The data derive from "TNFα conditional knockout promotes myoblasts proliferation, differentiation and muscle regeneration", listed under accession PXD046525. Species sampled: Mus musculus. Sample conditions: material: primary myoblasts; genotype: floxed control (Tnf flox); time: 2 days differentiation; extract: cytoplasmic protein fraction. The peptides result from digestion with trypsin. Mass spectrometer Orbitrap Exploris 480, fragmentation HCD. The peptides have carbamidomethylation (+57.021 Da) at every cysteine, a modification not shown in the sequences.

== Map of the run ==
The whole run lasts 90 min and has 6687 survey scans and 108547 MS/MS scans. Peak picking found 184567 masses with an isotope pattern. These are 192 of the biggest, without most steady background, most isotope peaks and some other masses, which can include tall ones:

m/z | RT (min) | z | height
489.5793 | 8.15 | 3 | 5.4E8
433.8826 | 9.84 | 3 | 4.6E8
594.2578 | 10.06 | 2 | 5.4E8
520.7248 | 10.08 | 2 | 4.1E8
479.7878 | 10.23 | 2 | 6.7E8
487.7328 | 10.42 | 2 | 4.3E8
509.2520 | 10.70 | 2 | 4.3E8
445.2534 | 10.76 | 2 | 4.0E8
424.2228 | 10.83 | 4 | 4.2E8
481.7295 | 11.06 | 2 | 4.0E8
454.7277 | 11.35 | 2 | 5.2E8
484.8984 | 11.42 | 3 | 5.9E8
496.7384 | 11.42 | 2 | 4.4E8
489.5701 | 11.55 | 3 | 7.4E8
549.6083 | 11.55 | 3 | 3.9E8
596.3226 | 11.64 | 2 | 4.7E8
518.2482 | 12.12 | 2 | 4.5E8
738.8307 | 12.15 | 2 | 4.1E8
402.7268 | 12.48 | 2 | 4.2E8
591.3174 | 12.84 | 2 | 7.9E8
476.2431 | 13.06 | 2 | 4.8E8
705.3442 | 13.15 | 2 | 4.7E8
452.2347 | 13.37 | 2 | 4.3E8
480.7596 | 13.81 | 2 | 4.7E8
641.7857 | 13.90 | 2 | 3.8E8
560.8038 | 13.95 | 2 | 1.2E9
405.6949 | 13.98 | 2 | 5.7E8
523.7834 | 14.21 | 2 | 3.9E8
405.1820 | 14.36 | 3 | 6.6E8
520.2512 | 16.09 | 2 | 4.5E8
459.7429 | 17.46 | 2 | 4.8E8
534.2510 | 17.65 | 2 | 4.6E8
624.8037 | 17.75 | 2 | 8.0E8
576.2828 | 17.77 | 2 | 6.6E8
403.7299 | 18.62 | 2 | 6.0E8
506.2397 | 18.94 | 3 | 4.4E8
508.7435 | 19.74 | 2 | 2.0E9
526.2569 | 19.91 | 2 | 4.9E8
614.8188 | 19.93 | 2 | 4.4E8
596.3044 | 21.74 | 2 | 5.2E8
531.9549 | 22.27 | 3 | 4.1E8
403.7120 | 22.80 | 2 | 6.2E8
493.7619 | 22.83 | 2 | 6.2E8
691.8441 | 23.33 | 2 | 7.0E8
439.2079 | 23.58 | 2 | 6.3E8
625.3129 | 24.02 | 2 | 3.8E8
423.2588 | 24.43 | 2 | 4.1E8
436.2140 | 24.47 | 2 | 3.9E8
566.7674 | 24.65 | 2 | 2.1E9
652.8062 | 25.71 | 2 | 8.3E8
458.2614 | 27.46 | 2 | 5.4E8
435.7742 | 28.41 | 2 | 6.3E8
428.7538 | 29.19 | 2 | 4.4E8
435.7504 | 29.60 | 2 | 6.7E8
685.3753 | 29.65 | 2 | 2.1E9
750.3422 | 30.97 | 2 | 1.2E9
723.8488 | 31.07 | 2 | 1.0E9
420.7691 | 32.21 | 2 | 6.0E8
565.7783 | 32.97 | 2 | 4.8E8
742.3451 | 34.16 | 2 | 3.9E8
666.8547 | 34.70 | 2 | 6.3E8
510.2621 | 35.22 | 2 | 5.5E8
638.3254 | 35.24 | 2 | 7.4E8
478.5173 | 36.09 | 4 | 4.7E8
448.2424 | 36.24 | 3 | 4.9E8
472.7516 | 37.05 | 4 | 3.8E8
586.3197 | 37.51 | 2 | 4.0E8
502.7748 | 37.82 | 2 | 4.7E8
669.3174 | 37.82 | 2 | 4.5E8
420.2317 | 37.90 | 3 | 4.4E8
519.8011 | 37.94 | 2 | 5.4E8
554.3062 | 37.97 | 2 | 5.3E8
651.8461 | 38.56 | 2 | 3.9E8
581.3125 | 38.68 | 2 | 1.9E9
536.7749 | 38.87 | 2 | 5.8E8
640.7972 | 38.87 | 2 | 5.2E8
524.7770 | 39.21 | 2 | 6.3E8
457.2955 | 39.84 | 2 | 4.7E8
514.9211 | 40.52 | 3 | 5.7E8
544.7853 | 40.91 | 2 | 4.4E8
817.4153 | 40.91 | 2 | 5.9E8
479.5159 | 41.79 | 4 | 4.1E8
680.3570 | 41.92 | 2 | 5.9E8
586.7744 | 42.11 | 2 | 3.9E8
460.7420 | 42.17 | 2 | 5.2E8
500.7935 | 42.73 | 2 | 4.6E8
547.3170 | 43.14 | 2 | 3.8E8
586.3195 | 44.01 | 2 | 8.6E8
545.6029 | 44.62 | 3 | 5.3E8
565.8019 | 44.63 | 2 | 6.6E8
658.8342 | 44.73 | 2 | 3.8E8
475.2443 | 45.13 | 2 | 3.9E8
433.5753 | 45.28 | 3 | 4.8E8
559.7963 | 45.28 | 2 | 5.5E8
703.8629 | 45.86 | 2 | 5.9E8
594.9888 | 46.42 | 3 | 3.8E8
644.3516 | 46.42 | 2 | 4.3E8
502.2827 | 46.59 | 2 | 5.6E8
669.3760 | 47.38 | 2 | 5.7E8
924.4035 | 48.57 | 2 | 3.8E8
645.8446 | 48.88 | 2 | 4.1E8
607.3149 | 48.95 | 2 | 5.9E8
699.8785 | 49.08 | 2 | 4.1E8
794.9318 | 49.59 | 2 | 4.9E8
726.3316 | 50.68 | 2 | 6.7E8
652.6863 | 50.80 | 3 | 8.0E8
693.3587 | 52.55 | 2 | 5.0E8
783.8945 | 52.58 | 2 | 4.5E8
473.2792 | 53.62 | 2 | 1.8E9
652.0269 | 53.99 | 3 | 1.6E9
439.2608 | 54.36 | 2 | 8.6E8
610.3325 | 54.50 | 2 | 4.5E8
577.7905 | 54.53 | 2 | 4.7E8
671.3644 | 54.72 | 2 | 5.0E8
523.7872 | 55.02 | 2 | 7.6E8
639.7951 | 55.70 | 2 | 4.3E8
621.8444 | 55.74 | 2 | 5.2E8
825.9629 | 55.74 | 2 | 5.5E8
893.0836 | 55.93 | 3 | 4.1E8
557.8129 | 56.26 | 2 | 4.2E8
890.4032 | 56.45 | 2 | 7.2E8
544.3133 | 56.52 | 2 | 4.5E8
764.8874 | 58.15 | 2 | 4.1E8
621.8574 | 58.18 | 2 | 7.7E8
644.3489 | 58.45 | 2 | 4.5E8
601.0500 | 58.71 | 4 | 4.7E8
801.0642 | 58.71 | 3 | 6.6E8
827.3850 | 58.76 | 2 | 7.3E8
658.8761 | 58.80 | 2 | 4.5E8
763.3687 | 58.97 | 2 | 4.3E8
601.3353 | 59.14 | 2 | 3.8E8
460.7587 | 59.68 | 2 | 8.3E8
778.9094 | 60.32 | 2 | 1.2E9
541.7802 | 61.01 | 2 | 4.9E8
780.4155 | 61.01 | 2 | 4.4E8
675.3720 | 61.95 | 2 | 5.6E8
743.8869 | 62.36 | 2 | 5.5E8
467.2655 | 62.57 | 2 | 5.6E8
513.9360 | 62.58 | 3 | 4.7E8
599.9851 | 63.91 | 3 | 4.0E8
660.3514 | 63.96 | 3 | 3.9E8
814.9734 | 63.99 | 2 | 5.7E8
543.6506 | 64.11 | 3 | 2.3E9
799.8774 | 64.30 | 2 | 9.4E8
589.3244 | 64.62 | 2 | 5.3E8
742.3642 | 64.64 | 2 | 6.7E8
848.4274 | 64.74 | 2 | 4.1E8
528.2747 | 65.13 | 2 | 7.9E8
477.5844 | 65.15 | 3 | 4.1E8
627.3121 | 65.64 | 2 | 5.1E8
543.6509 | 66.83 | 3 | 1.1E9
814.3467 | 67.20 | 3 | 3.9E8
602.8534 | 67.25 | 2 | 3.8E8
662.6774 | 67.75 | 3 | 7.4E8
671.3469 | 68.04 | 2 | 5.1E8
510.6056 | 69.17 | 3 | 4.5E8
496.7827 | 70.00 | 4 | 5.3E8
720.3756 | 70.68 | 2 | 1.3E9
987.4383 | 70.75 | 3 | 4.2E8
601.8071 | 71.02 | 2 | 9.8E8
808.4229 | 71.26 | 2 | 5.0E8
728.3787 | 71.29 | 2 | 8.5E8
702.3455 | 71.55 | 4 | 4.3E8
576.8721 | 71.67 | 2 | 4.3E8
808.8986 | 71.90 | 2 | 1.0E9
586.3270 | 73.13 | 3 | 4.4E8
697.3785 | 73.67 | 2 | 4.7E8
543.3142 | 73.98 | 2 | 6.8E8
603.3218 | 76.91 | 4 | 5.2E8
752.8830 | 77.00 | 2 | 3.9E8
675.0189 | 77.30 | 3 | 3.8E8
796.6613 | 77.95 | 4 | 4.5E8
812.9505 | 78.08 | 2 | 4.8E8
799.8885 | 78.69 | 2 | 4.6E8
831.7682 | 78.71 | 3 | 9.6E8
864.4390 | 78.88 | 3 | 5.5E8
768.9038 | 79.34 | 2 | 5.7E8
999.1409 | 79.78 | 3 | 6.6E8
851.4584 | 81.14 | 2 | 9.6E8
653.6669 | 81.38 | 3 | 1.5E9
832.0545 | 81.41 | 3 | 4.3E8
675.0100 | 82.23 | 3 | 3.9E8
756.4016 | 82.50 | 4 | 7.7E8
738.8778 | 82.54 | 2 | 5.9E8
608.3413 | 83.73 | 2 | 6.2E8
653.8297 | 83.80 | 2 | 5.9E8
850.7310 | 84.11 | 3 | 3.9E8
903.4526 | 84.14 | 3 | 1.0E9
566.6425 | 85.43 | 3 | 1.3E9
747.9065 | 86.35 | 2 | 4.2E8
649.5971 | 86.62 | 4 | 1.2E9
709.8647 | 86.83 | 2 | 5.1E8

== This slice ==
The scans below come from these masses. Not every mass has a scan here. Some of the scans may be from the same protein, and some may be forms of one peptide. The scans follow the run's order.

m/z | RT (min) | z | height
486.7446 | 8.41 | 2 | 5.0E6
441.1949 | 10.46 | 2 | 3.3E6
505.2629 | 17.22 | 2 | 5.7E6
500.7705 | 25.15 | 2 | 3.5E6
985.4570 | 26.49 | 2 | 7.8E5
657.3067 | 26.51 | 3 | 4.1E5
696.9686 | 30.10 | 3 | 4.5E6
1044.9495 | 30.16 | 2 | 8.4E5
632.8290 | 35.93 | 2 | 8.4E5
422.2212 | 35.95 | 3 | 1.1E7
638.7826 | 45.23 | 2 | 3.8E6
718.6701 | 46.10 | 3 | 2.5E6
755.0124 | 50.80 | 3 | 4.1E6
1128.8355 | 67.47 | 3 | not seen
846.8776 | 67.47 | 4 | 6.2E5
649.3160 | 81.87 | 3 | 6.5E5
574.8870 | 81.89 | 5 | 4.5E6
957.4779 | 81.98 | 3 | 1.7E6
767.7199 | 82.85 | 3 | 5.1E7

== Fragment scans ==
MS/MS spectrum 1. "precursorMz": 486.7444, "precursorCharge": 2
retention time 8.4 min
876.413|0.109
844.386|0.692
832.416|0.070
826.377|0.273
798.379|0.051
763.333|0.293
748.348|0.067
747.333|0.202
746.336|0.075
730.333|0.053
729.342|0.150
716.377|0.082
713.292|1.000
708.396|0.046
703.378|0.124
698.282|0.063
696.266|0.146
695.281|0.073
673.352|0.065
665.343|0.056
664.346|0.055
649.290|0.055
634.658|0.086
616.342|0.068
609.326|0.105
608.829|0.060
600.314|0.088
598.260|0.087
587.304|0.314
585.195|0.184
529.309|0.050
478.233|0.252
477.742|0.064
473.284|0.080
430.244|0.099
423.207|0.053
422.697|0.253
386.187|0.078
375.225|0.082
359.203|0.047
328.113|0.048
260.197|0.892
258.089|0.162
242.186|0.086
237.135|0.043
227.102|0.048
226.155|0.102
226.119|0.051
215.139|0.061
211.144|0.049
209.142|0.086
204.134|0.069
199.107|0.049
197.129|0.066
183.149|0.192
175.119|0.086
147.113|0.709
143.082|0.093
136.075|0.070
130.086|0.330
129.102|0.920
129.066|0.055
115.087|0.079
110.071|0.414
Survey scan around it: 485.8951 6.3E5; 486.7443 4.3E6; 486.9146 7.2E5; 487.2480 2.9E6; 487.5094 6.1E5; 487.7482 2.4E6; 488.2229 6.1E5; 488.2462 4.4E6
Likeliest peptide: KPCPDDLK, high, 99%
Source protein: Interleukin-6 receptor subunit beta (Il6st, Q00560)
Peak labels:
mz,ion
147.113,y1
260.197,y2
375.225,y3
587.304,y5
747.333,y6
844.386,y7
422.697,y7(2+)
226.155,b2
386.187,b3
598.260,b5
713.292,b6
826.377,b7
129.102,y1-H2O
130.086,y1-NH3
242.186,y2-H2O
695.281,b6-H2O
696.266,b6-NH3
798.379,a7
477.742,precursor-H2O(2+)
478.233,precursor-NH3(2+)
258.089,internal-PC
328.113,internal-PDD
585.195,internal-PCPDD
698.282,internal-PCPDDL

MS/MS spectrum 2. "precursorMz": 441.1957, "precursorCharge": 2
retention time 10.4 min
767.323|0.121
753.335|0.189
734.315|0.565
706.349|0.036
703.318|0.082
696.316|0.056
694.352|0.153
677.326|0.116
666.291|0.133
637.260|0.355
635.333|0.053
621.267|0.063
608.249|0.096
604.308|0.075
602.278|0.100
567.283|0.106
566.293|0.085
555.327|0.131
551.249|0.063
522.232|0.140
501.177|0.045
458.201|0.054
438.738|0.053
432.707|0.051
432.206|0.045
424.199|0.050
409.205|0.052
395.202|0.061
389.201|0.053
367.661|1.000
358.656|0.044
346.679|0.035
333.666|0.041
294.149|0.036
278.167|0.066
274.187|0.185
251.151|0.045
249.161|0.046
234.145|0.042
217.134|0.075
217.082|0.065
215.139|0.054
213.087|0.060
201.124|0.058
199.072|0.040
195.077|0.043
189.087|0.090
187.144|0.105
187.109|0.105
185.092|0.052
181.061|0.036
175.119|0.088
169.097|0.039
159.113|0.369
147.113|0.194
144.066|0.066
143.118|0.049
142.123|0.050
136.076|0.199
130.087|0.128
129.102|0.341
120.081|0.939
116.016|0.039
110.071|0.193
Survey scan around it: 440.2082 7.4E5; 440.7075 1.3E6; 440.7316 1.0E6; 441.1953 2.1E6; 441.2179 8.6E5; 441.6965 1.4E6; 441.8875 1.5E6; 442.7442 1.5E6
Likeliest peptide: FPDCQSK, fairly high, 95%
Source protein: Interleukin-6 receptor subunit beta (Il6st, Q00560)
Peak labels:
mz,ion
147.113,y1
234.145,y2
522.232,y4
637.260,y5
734.315,y6
367.661,y6(2+)
129.102,y1-H2O
130.087,y1-NH3
358.656,y6-H2O(2+)
217.134,a2
185.092,internal-PD-CO
213.087,internal-PD
501.177,internal-PDCQ
120.081,imm. F

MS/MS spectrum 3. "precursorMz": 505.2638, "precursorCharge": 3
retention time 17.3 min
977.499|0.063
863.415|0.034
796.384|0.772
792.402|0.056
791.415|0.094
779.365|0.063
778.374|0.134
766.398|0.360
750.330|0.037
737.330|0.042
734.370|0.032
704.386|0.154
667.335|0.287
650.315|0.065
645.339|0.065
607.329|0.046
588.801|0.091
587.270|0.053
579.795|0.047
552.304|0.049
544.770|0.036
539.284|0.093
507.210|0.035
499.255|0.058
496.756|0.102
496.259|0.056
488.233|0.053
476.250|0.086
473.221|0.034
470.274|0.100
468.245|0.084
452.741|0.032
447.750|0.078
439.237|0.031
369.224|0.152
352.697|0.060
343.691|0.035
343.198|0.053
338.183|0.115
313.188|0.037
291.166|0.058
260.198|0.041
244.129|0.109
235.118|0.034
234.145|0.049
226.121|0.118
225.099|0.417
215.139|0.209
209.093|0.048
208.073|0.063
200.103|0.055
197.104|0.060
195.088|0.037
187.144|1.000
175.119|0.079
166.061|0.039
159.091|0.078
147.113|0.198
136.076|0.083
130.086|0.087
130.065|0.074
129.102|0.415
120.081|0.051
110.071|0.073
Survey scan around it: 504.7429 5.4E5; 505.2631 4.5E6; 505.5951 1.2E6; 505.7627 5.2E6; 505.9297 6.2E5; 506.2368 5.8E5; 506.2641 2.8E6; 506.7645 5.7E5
Likeliest peptide: SHIAQWSPHTPPR, fairly high, 90%
Source protein: Interleukin-6 receptor subunit beta (Il6st, Q00560)
Peak labels:
mz,ion
175.119,y1
369.224,y3
470.274,y4
607.329,y5
704.386,y6
352.697,y6(2+)
791.415,y7
977.499,y8
588.801,y10(2+)
645.339,y11(2+)
476.250,y12(3+)
225.099,b2
338.183,b3
343.691,y6-H2O(2+)
544.770,y9-NH3(2+)
579.795,y10-H2O(2+)
197.104,a2
499.255,precursor-H2O(3+)
313.188,internal-IAQ
110.071,imm. H
159.091,imm. W
Probably co-isolated: DKVDEYIK, charge 2, m/z 505.26; its peaks: y1 147.113, b2 244.129, y2 260.198, b3 343.198, y4 552.304, b5 587.270, y5 667.335, b6 750.330, y6 766.398, b7 863.415

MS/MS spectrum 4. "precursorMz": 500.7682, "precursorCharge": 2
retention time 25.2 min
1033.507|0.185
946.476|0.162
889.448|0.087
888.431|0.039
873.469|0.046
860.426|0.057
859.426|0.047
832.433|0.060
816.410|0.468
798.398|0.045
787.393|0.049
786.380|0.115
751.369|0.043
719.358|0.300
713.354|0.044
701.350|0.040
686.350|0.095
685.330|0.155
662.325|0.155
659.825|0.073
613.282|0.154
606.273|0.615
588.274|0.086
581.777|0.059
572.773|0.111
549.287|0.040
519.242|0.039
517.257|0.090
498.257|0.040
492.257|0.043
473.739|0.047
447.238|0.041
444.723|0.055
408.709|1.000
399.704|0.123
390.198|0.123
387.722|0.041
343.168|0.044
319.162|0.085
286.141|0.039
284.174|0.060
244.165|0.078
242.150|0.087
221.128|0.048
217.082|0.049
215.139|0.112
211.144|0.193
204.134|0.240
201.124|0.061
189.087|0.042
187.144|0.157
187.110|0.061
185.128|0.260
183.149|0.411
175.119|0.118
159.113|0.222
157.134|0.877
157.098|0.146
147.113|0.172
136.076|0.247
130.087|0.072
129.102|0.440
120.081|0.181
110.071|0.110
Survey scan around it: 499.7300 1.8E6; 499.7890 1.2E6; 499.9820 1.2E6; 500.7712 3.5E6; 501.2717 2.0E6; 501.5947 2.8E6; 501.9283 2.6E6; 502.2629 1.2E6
Likeliest peptide: ALPLSEAN(deam)GK, high, 99%
Source protein: Interleukin-6 receptor subunit beta (Il6st, Q00560)
Peak labels:
mz,ion
147.113,y1
204.134,y2
319.162,y3
390.198,y4
519.242,y5
606.273,y6
719.358,y7
816.410,y8
408.709,y8(2+)
185.128,b2
129.102,y1-H2O
130.087,y1-NH3
187.110,y2-NH3
701.350,y7-H2O
798.398,y8-H2O
399.704,y8-H2O(2+)
157.134,a2
492.257,precursor-NH3(2+)
183.149,internal-LP-CO
189.087,internal-SE-CO
201.124,internal-LS
211.144,internal-LP
217.082,internal-SE
498.257,internal-PLSEA
613.282,internal-PLSEAN(deam)

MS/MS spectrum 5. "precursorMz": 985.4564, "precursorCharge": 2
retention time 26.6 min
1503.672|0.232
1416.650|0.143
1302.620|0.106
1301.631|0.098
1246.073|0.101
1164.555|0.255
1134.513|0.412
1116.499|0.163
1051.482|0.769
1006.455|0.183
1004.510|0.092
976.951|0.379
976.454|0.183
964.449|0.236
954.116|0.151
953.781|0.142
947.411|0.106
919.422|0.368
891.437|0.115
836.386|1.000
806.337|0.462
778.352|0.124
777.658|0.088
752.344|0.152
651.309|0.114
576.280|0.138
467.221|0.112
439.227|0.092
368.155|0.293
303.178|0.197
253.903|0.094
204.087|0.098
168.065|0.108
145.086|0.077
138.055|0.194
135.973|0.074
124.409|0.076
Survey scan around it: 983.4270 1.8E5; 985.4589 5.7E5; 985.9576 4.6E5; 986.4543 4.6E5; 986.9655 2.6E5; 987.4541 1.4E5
Likeliest peptide: (pyro)-QQQVSDHISQPYGSEQR, high, 99%
Source protein: Interleukin-6 receptor subunit beta (Il6st, Q00560)
Peak labels:
mz,ion
303.178,y2
576.280,y5
836.386,y7
964.449,y8
1051.482,y9
1164.555,y10
1301.631,y11
651.309,y11(2+)
1416.650,y12
1503.672,y13
752.344,y13(2+)
368.155,b3
467.221,b4
806.337,b7
919.422,b8
1006.455,b9
1134.513,b10
947.411,y8-NH3
1116.499,b10-H2O
439.227,a4
976.454,precursor-H2O(2+)
976.951,precursor-NH3(2+)

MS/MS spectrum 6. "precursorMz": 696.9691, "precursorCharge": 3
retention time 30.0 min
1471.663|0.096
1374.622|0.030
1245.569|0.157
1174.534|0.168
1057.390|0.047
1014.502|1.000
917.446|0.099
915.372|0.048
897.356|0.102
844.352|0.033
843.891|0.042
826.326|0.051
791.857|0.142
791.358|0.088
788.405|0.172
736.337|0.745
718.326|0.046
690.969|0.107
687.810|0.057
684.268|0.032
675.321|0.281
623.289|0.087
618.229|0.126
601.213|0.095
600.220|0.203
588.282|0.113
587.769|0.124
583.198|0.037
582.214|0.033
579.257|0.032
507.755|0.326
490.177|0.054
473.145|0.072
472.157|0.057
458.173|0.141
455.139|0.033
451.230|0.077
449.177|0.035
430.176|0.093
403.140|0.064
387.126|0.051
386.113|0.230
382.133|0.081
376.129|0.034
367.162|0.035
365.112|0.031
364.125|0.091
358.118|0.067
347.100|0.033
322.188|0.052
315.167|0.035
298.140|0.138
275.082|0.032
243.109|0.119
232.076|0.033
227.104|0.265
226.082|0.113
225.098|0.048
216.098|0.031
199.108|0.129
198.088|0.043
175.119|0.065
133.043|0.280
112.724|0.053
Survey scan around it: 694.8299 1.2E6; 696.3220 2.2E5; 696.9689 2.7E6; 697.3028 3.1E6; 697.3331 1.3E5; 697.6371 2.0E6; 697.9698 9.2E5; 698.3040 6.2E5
Likeliest peptide: QNCSQPEACPEISHFER, high, 99%
Source protein: Interleukin-6 receptor subunit beta (Il6st, Q00560)
Peak labels:
mz,ion
175.119,y1
451.230,y3
675.321,y5
788.405,y6
917.446,y7
1014.502,y8
507.755,y8(2+)
1174.534,y9
587.769,y9(2+)
1245.569,y10
623.289,y10(2+)
1374.622,y11
687.810,y11(2+)
1471.663,y12
736.337,y12(2+)
243.109,b2
403.140,b3
490.177,b4
618.229,b5
915.372,b8
579.257,y9-NH3(2+)
791.358,y13-H2O(2+)
791.857,y13-NH3(2+)
225.098,b2-H2O
226.082,b2-NH3
386.113,b3-NH3
472.157,b4-H2O
473.145,b4-NH3
600.220,b5-H2O
897.356,b8-H2O
1057.390,b9-H2O
690.969,precursor-H2O(3+)
198.088,internal-SQ-H2O
199.108,internal-PE-CO
216.098,internal-SQ
227.104,internal-PE
232.076,internal-AC
275.082,internal-NC
298.140,internal-PEA
358.118,internal-CSQ-H2O
376.129,internal-CSQ
458.173,internal-PEAC
684.268,internal-PEACPE
133.043,imm. C(cam)

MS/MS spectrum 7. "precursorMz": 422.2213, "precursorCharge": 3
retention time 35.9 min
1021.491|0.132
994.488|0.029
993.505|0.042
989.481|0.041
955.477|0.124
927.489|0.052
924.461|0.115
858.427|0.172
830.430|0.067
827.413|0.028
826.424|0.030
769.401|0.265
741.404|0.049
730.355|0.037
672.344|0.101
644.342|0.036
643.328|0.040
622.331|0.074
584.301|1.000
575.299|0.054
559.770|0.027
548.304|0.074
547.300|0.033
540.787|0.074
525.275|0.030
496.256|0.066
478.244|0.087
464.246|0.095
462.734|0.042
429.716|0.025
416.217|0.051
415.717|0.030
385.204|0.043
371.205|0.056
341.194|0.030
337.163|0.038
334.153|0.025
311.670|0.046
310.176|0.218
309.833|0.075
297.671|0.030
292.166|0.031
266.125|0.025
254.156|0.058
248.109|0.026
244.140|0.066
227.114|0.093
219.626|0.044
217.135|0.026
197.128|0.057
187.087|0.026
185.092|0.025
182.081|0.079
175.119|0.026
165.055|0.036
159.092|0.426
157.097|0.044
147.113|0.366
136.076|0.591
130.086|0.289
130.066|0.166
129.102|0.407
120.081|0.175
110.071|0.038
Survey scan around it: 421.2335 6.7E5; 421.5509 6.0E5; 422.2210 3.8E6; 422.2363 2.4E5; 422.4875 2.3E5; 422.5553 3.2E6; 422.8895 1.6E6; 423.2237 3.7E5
Likeliest peptide: PSRPPSFWYK, high, 99%
Source protein: Interleukin-6 receptor subunit beta (Il6st, Q00560)
Peak labels:
mz,ion
147.113,y1
310.176,y2
496.256,y3
643.328,y4
730.355,y5
827.413,y6
924.461,y7
462.734,y7(2+)
540.787,y8(2+)
584.301,y9(2+)
185.092,b2
341.194,b3
219.626,b4(2+)
622.331,b6
311.670,b6(2+)
769.401,b7
385.204,b7(2+)
955.477,b8
478.244,b8(2+)
559.770,b9(2+)
129.102,y1-H2O
130.086,y1-NH3
292.166,y2-H2O
575.299,y9-H2O(2+)
157.097,a2
741.404,a7
927.489,a8
416.217,precursor-H2O(3+)
244.140,internal-SR
334.153,internal-FW
120.081,imm. F
136.076,imm. Y
159.092,imm. W

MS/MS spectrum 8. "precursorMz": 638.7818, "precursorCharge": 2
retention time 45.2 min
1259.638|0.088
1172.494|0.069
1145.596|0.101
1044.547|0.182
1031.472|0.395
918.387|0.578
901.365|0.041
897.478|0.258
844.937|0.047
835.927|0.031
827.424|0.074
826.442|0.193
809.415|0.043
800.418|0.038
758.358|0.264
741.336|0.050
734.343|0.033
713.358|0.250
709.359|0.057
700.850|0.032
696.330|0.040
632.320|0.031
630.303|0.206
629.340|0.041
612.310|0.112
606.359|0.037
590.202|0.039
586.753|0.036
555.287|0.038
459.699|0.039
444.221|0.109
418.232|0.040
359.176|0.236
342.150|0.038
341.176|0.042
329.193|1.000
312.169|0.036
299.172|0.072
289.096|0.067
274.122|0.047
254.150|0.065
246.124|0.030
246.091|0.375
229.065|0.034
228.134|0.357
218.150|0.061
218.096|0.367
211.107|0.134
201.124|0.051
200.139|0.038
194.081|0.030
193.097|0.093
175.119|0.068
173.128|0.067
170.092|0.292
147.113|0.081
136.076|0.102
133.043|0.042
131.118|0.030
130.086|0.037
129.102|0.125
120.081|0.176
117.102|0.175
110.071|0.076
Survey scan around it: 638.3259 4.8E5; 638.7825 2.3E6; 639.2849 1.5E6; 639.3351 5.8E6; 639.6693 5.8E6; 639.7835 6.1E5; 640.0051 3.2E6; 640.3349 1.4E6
Likeliest peptide: NMLCQWDPGR, high, 99%
Source protein: Interleukin-6 receptor subunit beta (Il6st, Q00560)
Peak labels:
mz,ion
175.119,y1
329.193,y3
444.221,y4
630.303,y5
758.358,y6
918.387,y7
459.699,y7(2+)
1031.472,y8
246.091,b2
359.176,b3
312.169,y3-NH3
741.336,y6-NH3
901.365,y7-NH3
229.065,b2-NH3
342.150,b3-NH3
218.096,a2
274.122,internal-LC
289.096,internal-CQ
590.202,internal-CQWD
133.043,imm. C(cam)

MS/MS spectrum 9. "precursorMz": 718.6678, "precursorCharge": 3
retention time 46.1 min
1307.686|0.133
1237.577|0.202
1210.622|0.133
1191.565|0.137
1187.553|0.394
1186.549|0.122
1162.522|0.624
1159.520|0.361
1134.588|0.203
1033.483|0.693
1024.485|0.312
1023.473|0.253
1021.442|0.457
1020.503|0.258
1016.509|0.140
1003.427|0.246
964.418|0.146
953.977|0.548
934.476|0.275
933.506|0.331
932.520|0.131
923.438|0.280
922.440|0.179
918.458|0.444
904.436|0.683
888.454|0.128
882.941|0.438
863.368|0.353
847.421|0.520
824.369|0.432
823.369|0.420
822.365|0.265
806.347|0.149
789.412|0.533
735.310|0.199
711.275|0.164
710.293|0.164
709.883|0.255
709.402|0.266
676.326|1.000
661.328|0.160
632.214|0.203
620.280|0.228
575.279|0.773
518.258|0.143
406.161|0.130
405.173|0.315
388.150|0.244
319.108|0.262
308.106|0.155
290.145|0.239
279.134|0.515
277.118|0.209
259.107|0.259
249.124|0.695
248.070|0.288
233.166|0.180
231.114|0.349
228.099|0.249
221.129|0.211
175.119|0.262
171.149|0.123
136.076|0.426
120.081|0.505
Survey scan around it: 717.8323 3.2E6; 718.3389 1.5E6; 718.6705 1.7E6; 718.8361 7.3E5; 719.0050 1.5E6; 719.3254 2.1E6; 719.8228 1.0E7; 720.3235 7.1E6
Likeliest peptide: LFQEGSTADALGTGADGQMER, fairly high, 90%
Source protein: Interleukin-6 receptor subunit beta (Il6st, Q00560)
Peak labels:
mz,ion
175.119,y1
620.280,y5
735.310,y6
806.347,y7
863.368,y8
964.418,y9
1021.442,y10
518.258,b4
575.279,b5
1187.553,y12-H2O
1003.427,b10-NH3
233.166,a2
120.081,imm. F

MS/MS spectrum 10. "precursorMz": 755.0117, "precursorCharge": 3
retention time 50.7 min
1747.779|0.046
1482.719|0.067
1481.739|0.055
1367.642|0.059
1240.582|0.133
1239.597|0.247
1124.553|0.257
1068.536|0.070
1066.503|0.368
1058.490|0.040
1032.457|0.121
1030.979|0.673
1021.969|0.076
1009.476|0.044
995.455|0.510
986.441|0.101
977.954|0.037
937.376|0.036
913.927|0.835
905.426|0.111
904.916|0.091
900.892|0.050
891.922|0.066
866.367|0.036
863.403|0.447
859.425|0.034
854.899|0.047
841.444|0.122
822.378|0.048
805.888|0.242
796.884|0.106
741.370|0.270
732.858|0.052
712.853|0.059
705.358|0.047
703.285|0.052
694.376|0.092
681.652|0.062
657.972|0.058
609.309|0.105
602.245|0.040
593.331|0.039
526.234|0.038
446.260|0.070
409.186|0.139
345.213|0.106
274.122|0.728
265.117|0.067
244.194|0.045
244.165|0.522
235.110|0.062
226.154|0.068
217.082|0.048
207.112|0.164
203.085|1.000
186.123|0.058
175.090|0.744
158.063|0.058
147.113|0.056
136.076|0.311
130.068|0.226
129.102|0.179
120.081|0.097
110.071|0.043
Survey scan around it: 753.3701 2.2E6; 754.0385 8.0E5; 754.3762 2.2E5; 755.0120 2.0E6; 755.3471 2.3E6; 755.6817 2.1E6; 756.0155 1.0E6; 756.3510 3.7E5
Likeliest peptide: MAAYTDEGGKDGPEFTFTTPK, high, 99%
Source protein: Interleukin-6 receptor subunit beta (Il6st, Q00560)
Peak labels:
mz,ion
147.113,y1
244.165,y2
345.213,y3
446.260,y4
593.331,y5
694.376,y6
841.444,y7
1124.553,y10
1239.597,y11
712.853,y13(2+)
1481.739,y14
741.370,y14(2+)
805.888,y15(2+)
863.403,y16(2+)
913.927,y17(2+)
995.455,y18(2+)
1030.979,y19(2+)
1066.503,y20(2+)
203.085,b2
274.122,b3
129.102,y1-H2O
226.154,y2-H2O
732.858,y14-NH3(2+)
796.884,y15-H2O(2+)
854.899,y16-NH3(2+)
904.916,y17-H2O(2+)
986.441,y18-H2O(2+)
1021.969,y19-H2O(2+)
703.285,b14-NH3(2+)
175.090,a2
186.123,internal-GK
207.112,internal-AY-CO
217.082,internal-TD
235.110,internal-AY
265.117,internal-YT
120.081,imm. F
136.076,imm. Y
905.426,y17-H2O(2+) M+1

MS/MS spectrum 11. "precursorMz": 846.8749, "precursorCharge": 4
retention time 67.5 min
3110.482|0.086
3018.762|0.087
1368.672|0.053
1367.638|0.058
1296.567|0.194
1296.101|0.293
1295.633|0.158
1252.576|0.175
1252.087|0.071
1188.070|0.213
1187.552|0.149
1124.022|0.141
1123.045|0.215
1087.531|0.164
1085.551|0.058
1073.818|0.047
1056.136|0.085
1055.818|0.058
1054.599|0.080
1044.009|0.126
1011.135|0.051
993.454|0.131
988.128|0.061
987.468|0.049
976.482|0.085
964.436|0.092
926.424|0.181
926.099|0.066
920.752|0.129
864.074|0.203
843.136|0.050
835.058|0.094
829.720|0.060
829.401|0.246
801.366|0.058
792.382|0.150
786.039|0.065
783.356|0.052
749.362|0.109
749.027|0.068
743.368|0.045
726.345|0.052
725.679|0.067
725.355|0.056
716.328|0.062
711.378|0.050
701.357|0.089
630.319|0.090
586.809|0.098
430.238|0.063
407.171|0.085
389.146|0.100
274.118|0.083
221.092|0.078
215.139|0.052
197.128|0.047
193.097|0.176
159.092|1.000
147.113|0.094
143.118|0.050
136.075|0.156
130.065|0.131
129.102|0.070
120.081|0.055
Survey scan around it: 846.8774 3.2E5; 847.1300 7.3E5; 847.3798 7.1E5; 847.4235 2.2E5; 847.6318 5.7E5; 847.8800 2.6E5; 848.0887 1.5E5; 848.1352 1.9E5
Likeliest peptide: GYWSDWSEEASGTTYEDRPSRPPSFWYK, fairly high, 90%
Source protein: Interleukin-6 receptor subunit beta (Il6st, Q00560)
Peak labels:
mz,ion
147.113,y1
1044.009,y17(2+)
1087.531,y18(2+)
725.355,y18(3+)
1123.045,y19(2+)
749.027,y19(3+)
1187.552,y20(2+)
1252.087,y21(2+)
835.058,y21(3+)
864.074,y22(3+)
926.099,y23(3+)
964.436,y24(3+)
993.454,y25(3+)
221.092,b2
407.171,b3
129.102,y1-H2O
193.097,a2
274.118,internal-WS
389.146,internal-WSD
120.081,imm. F
136.075,imm. Y
159.092,imm. W
749.362,y19(3+) M+1

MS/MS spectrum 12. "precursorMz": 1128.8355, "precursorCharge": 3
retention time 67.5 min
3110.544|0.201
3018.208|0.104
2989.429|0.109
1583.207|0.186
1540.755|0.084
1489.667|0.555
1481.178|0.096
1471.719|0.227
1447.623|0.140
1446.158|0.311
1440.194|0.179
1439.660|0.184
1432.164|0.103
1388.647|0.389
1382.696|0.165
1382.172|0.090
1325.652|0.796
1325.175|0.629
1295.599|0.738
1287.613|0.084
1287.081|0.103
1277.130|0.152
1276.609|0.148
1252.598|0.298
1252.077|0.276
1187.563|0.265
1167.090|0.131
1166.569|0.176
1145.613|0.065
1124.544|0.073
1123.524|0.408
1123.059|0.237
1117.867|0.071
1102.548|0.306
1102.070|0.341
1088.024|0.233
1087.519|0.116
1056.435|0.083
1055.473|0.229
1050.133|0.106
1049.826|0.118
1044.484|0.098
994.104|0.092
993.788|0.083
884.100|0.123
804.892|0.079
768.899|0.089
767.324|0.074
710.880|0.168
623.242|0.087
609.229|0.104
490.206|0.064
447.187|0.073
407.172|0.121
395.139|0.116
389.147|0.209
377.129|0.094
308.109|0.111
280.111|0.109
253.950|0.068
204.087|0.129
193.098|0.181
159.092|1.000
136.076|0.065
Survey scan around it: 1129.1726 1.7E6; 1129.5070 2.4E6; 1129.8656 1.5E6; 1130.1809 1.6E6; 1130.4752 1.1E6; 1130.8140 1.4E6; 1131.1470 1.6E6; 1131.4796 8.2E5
The same neutral mass as scan 11, at another charge and at about the same time. The peaks in common include that scan's b3, y18(2+), y20(2+) and y21(2+).
Likeliest peptide: GYWSDWSEEASGTTYEDRPSRPPSFWYK, fairly high, 90%
Source protein: Interleukin-6 receptor subunit beta (Il6st, Q00560)
Peak labels:
mz,ion
710.880,y11(2+)
1087.519,y18(2+)
1187.563,y20(2+)
1252.077,y21(2+)
1295.599,y22(2+)
1388.647,y23(2+)
1446.158,y24(2+)
1489.667,y25(2+)
1055.473,y26(3+)
407.172,b3
609.229,b5
1287.081,y22-NH3(2+)
193.098,a2
389.147,internal-WSD
136.076,imm. Y
159.092,imm. W
1088.024,y18(2+) M+1

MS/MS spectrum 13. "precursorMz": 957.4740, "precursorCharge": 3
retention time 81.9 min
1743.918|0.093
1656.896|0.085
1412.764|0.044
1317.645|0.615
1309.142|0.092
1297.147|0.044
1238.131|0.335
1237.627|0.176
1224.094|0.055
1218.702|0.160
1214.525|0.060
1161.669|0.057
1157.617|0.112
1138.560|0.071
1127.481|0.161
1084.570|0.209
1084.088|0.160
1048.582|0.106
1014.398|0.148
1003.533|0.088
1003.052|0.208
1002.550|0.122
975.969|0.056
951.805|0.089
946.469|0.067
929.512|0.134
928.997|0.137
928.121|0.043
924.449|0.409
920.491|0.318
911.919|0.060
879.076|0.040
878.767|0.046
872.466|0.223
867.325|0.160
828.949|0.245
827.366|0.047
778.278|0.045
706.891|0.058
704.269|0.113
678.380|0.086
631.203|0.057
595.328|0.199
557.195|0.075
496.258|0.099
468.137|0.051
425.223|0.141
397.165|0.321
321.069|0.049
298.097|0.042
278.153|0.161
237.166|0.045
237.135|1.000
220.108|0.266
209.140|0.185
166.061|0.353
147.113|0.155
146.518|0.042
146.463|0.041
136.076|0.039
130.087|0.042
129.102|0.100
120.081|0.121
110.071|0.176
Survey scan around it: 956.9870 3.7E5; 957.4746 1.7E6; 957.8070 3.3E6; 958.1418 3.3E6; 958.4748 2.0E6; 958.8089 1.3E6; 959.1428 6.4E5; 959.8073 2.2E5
Likeliest peptide: VHCCFYFISPFGHGLKPLDVAFMK, high, 99%
Source protein: Septin-2 (Septin2, P42208)
Peak labels:
mz,ion
147.113,y1
278.153,y2
425.223,y3
496.258,y4
595.328,y5
920.491,y8
1048.582,y9
1161.669,y10
1218.702,y11
678.380,y12(2+)
1412.764,y13
706.891,y13(2+)
1656.896,y15
828.949,y15(2+)
1743.918,y16
872.466,y16(2+)
928.997,y17(2+)
1002.550,y18(2+)
1084.088,y19(2+)
1157.617,y20(2+)
1237.627,y21(2+)
1317.645,y22(2+)
878.767,y22(3+)
924.449,y23(3+)
237.135,b2
397.165,b3
557.195,b4
704.269,b5
867.325,b6
1014.398,b7
1127.481,b8
1214.525,b9
911.919,b15(2+)
975.969,b16(2+)
1138.560,b19(2+)
1297.147,b22(2+)
129.102,y1-H2O
130.087,y1-NH3
1309.142,y22-NH3(2+)
209.140,a2
951.805,precursor-NH3(3+)
298.097,internal-HC
321.069,internal-CC
468.137,internal-CCF
631.203,internal-CCFY
110.071,imm. H
120.081,imm. F
136.076,imm. Y
1003.052,y18(2+) M+1
1238.131,y21(2+) M+1

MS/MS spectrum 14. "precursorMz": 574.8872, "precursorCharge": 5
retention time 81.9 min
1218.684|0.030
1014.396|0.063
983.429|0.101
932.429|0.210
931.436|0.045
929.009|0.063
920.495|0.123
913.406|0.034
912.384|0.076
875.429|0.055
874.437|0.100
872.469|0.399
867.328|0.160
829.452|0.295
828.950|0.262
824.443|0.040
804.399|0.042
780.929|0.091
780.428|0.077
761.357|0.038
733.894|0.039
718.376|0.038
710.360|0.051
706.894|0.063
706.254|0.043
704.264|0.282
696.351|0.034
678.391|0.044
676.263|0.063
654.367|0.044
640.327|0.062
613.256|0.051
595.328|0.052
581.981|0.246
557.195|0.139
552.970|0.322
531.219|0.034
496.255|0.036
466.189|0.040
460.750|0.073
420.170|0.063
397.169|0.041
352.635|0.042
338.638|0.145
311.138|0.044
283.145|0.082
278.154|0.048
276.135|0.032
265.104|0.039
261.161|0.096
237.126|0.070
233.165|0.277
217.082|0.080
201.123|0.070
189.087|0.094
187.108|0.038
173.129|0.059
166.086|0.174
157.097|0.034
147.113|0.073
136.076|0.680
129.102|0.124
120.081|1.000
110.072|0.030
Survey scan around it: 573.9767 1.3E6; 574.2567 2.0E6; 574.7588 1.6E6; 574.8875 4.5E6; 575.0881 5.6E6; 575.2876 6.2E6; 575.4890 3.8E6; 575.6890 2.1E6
Same neutral mass as scan 13, at another charge and at about the same time. Recurring here: scan 13's y4, y5, y8, y11, y13(2+), y15(2+), y16(2+) and y17(2+).
Likeliest peptide: VHCCFYFISPFGHGLKPLDVAFMK, high, 99%
Source protein: Septin-2 (Septin2, P42208)
Peak labels:
mz,ion
147.113,y1
278.154,y2
496.255,y4
595.328,y5
710.360,y6
920.495,y8
460.750,y8(2+)
1218.684,y11
706.894,y13(2+)
780.428,y14(2+)
828.950,y15(2+)
552.970,y15(3+)
872.469,y16(2+)
581.981,y16(3+)
929.009,y17(2+)
397.169,b3
557.195,b4
704.264,b5
352.635,b5(2+)
867.328,b6
1014.396,b7
129.102,y1-H2O
173.129,internal-IS-CO
201.123,internal-IS
233.165,internal-FI-CO
261.161,internal-FI
283.145,internal-FY-CO
311.138,internal-FY
110.072,imm. H
120.081,imm. F
136.076,imm. Y
780.929,y14(2+) M+1
829.452,y15(2+) M+1

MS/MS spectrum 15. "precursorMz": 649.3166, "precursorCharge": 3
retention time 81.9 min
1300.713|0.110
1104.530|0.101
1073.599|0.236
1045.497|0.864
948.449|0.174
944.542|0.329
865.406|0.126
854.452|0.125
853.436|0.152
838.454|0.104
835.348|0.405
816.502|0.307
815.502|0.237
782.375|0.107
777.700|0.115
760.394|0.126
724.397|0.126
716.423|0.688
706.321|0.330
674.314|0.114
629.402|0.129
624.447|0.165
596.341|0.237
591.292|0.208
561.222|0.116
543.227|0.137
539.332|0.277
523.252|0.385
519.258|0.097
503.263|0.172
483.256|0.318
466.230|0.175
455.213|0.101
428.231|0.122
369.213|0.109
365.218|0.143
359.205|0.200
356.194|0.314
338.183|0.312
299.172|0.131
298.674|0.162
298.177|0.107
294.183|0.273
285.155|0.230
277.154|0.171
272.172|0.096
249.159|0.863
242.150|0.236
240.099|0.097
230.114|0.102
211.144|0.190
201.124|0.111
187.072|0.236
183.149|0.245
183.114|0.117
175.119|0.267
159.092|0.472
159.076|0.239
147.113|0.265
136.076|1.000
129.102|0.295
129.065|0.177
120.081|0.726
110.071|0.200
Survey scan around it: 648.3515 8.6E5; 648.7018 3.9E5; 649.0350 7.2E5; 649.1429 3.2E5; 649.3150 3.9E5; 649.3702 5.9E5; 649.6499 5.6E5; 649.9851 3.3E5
Likeliest peptide: DASTWIQVPLEDTMSPR, high, 99%
Source protein: Interleukin-6 receptor subunit beta (Il6st, Q00560)
Peak labels:
mz,ion
175.119,y1
272.172,y2
359.205,y3
591.292,y5
706.321,y6
948.449,y8
1045.497,y9
523.252,y9(2+)
187.072,b2
674.314,b6
543.227,b5-H2O
159.076,a2
428.231,internal-WIQ
455.213,internal-PLED
159.092,imm. W

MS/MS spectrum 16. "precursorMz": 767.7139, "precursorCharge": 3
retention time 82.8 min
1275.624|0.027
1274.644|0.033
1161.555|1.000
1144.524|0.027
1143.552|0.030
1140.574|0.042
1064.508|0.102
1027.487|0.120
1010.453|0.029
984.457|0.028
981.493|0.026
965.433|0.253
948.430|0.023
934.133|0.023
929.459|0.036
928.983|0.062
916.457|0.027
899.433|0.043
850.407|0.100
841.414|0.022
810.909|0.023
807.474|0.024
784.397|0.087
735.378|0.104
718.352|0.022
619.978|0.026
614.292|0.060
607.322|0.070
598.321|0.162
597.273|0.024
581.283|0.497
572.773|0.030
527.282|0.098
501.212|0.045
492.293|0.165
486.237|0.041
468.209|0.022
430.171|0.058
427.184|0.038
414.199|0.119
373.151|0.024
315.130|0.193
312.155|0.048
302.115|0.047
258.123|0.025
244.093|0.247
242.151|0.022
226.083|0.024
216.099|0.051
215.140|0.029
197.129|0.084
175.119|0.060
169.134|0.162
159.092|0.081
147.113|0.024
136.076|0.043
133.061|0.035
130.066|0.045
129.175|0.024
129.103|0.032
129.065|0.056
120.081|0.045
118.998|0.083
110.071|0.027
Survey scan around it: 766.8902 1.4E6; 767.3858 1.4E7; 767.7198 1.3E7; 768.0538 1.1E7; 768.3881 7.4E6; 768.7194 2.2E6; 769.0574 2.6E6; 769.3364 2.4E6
Likeliest peptide: NEAVLAWDQIPVDDQN(deam)GFIR, high, 99%
Source protein: Interleukin-6 receptor subunit beta (Il6st, Q00560)
Peak labels:
mz,ion
175.119,y1
492.293,y4
607.322,y5
735.378,y6
850.407,y7
965.433,y8
1064.508,y9
1161.555,y10
581.283,y10(2+)
1274.644,y11
244.093,b2
315.130,b3
414.199,b4
527.282,b5
598.321,b6
784.397,b7
899.433,b8
1027.487,b9
1140.574,b10
718.352,y6-NH3
1143.552,y10-H2O
1144.524,y10-NH3
572.773,y10-NH3(2+)
226.083,b2-H2O
1010.453,b9-NH3
216.099,a2
169.134,internal-PV-CO
197.129,internal-PV
242.151,internal-QI
258.123,internal-AW
302.115,internal-WD
312.155,internal-PVD
373.151,internal-AWD
427.184,internal-PVDD
430.171,internal-WDQ
486.237,internal-LAWD
501.212,internal-AWDQ
120.081,imm. F
159.092,imm. W

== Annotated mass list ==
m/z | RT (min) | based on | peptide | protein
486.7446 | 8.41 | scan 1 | KPCPDDLK | Il6st
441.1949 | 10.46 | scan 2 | FPDCQSK | Il6st
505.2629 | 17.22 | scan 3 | SHIAQWSPHTPPR | Il6st
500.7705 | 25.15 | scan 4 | ALPLSEAN(deam)GK | Il6st
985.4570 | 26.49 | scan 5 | (pyro)-QQQVSDHISQPYGSEQR | Il6st
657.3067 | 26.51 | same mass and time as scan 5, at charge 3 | (pyro)-QQQVSDHISQPYGSEQR | Il6st
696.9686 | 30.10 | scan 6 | QNCSQPEACPEISHFER | Il6st
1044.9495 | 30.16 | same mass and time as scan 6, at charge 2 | QNCSQPEACPEISHFER | Il6st
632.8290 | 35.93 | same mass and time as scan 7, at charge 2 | PSRPPSFWYK | Il6st
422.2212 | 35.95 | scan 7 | PSRPPSFWYK | Il6st
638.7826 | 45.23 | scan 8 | NMLCQWDPGR | Il6st
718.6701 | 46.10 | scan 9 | LFQEGSTADALGTGADGQMER | Il6st
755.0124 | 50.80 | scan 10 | MAAYTDEGGKDGPEFTFTTPK | Il6st
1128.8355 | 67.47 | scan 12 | GYWSDWSEEASGTTYEDRPSRPPSFWYK | Il6st
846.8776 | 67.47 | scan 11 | GYWSDWSEEASGTTYEDRPSRPPSFWYK | Il6st
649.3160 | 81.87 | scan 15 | DASTWIQVPLEDTMSPR | Il6st
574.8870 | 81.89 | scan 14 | VHCCFYFISPFGHGLKPLDVAFMK | Septin2
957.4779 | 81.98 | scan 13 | VHCCFYFISPFGHGLKPLDVAFMK | Septin2
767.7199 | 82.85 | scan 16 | NEAVLAWDQIPVDDQN(deam)GFIR | Il6st

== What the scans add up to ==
- Scans 1, 2, 3, 4, 5, 6, 7, 8, 9, 10, 11, 12, 15 and 16: 13 peptides of Interleukin-6 receptor subunit beta (Il6st, Q00560). These scans cover residues 141-150, 169-175, 263-279, 306-333, 351-360, 531-550, 590-610, 659-671, 700-707, 815-831, 848-864 and 866-886 of its 917 residues.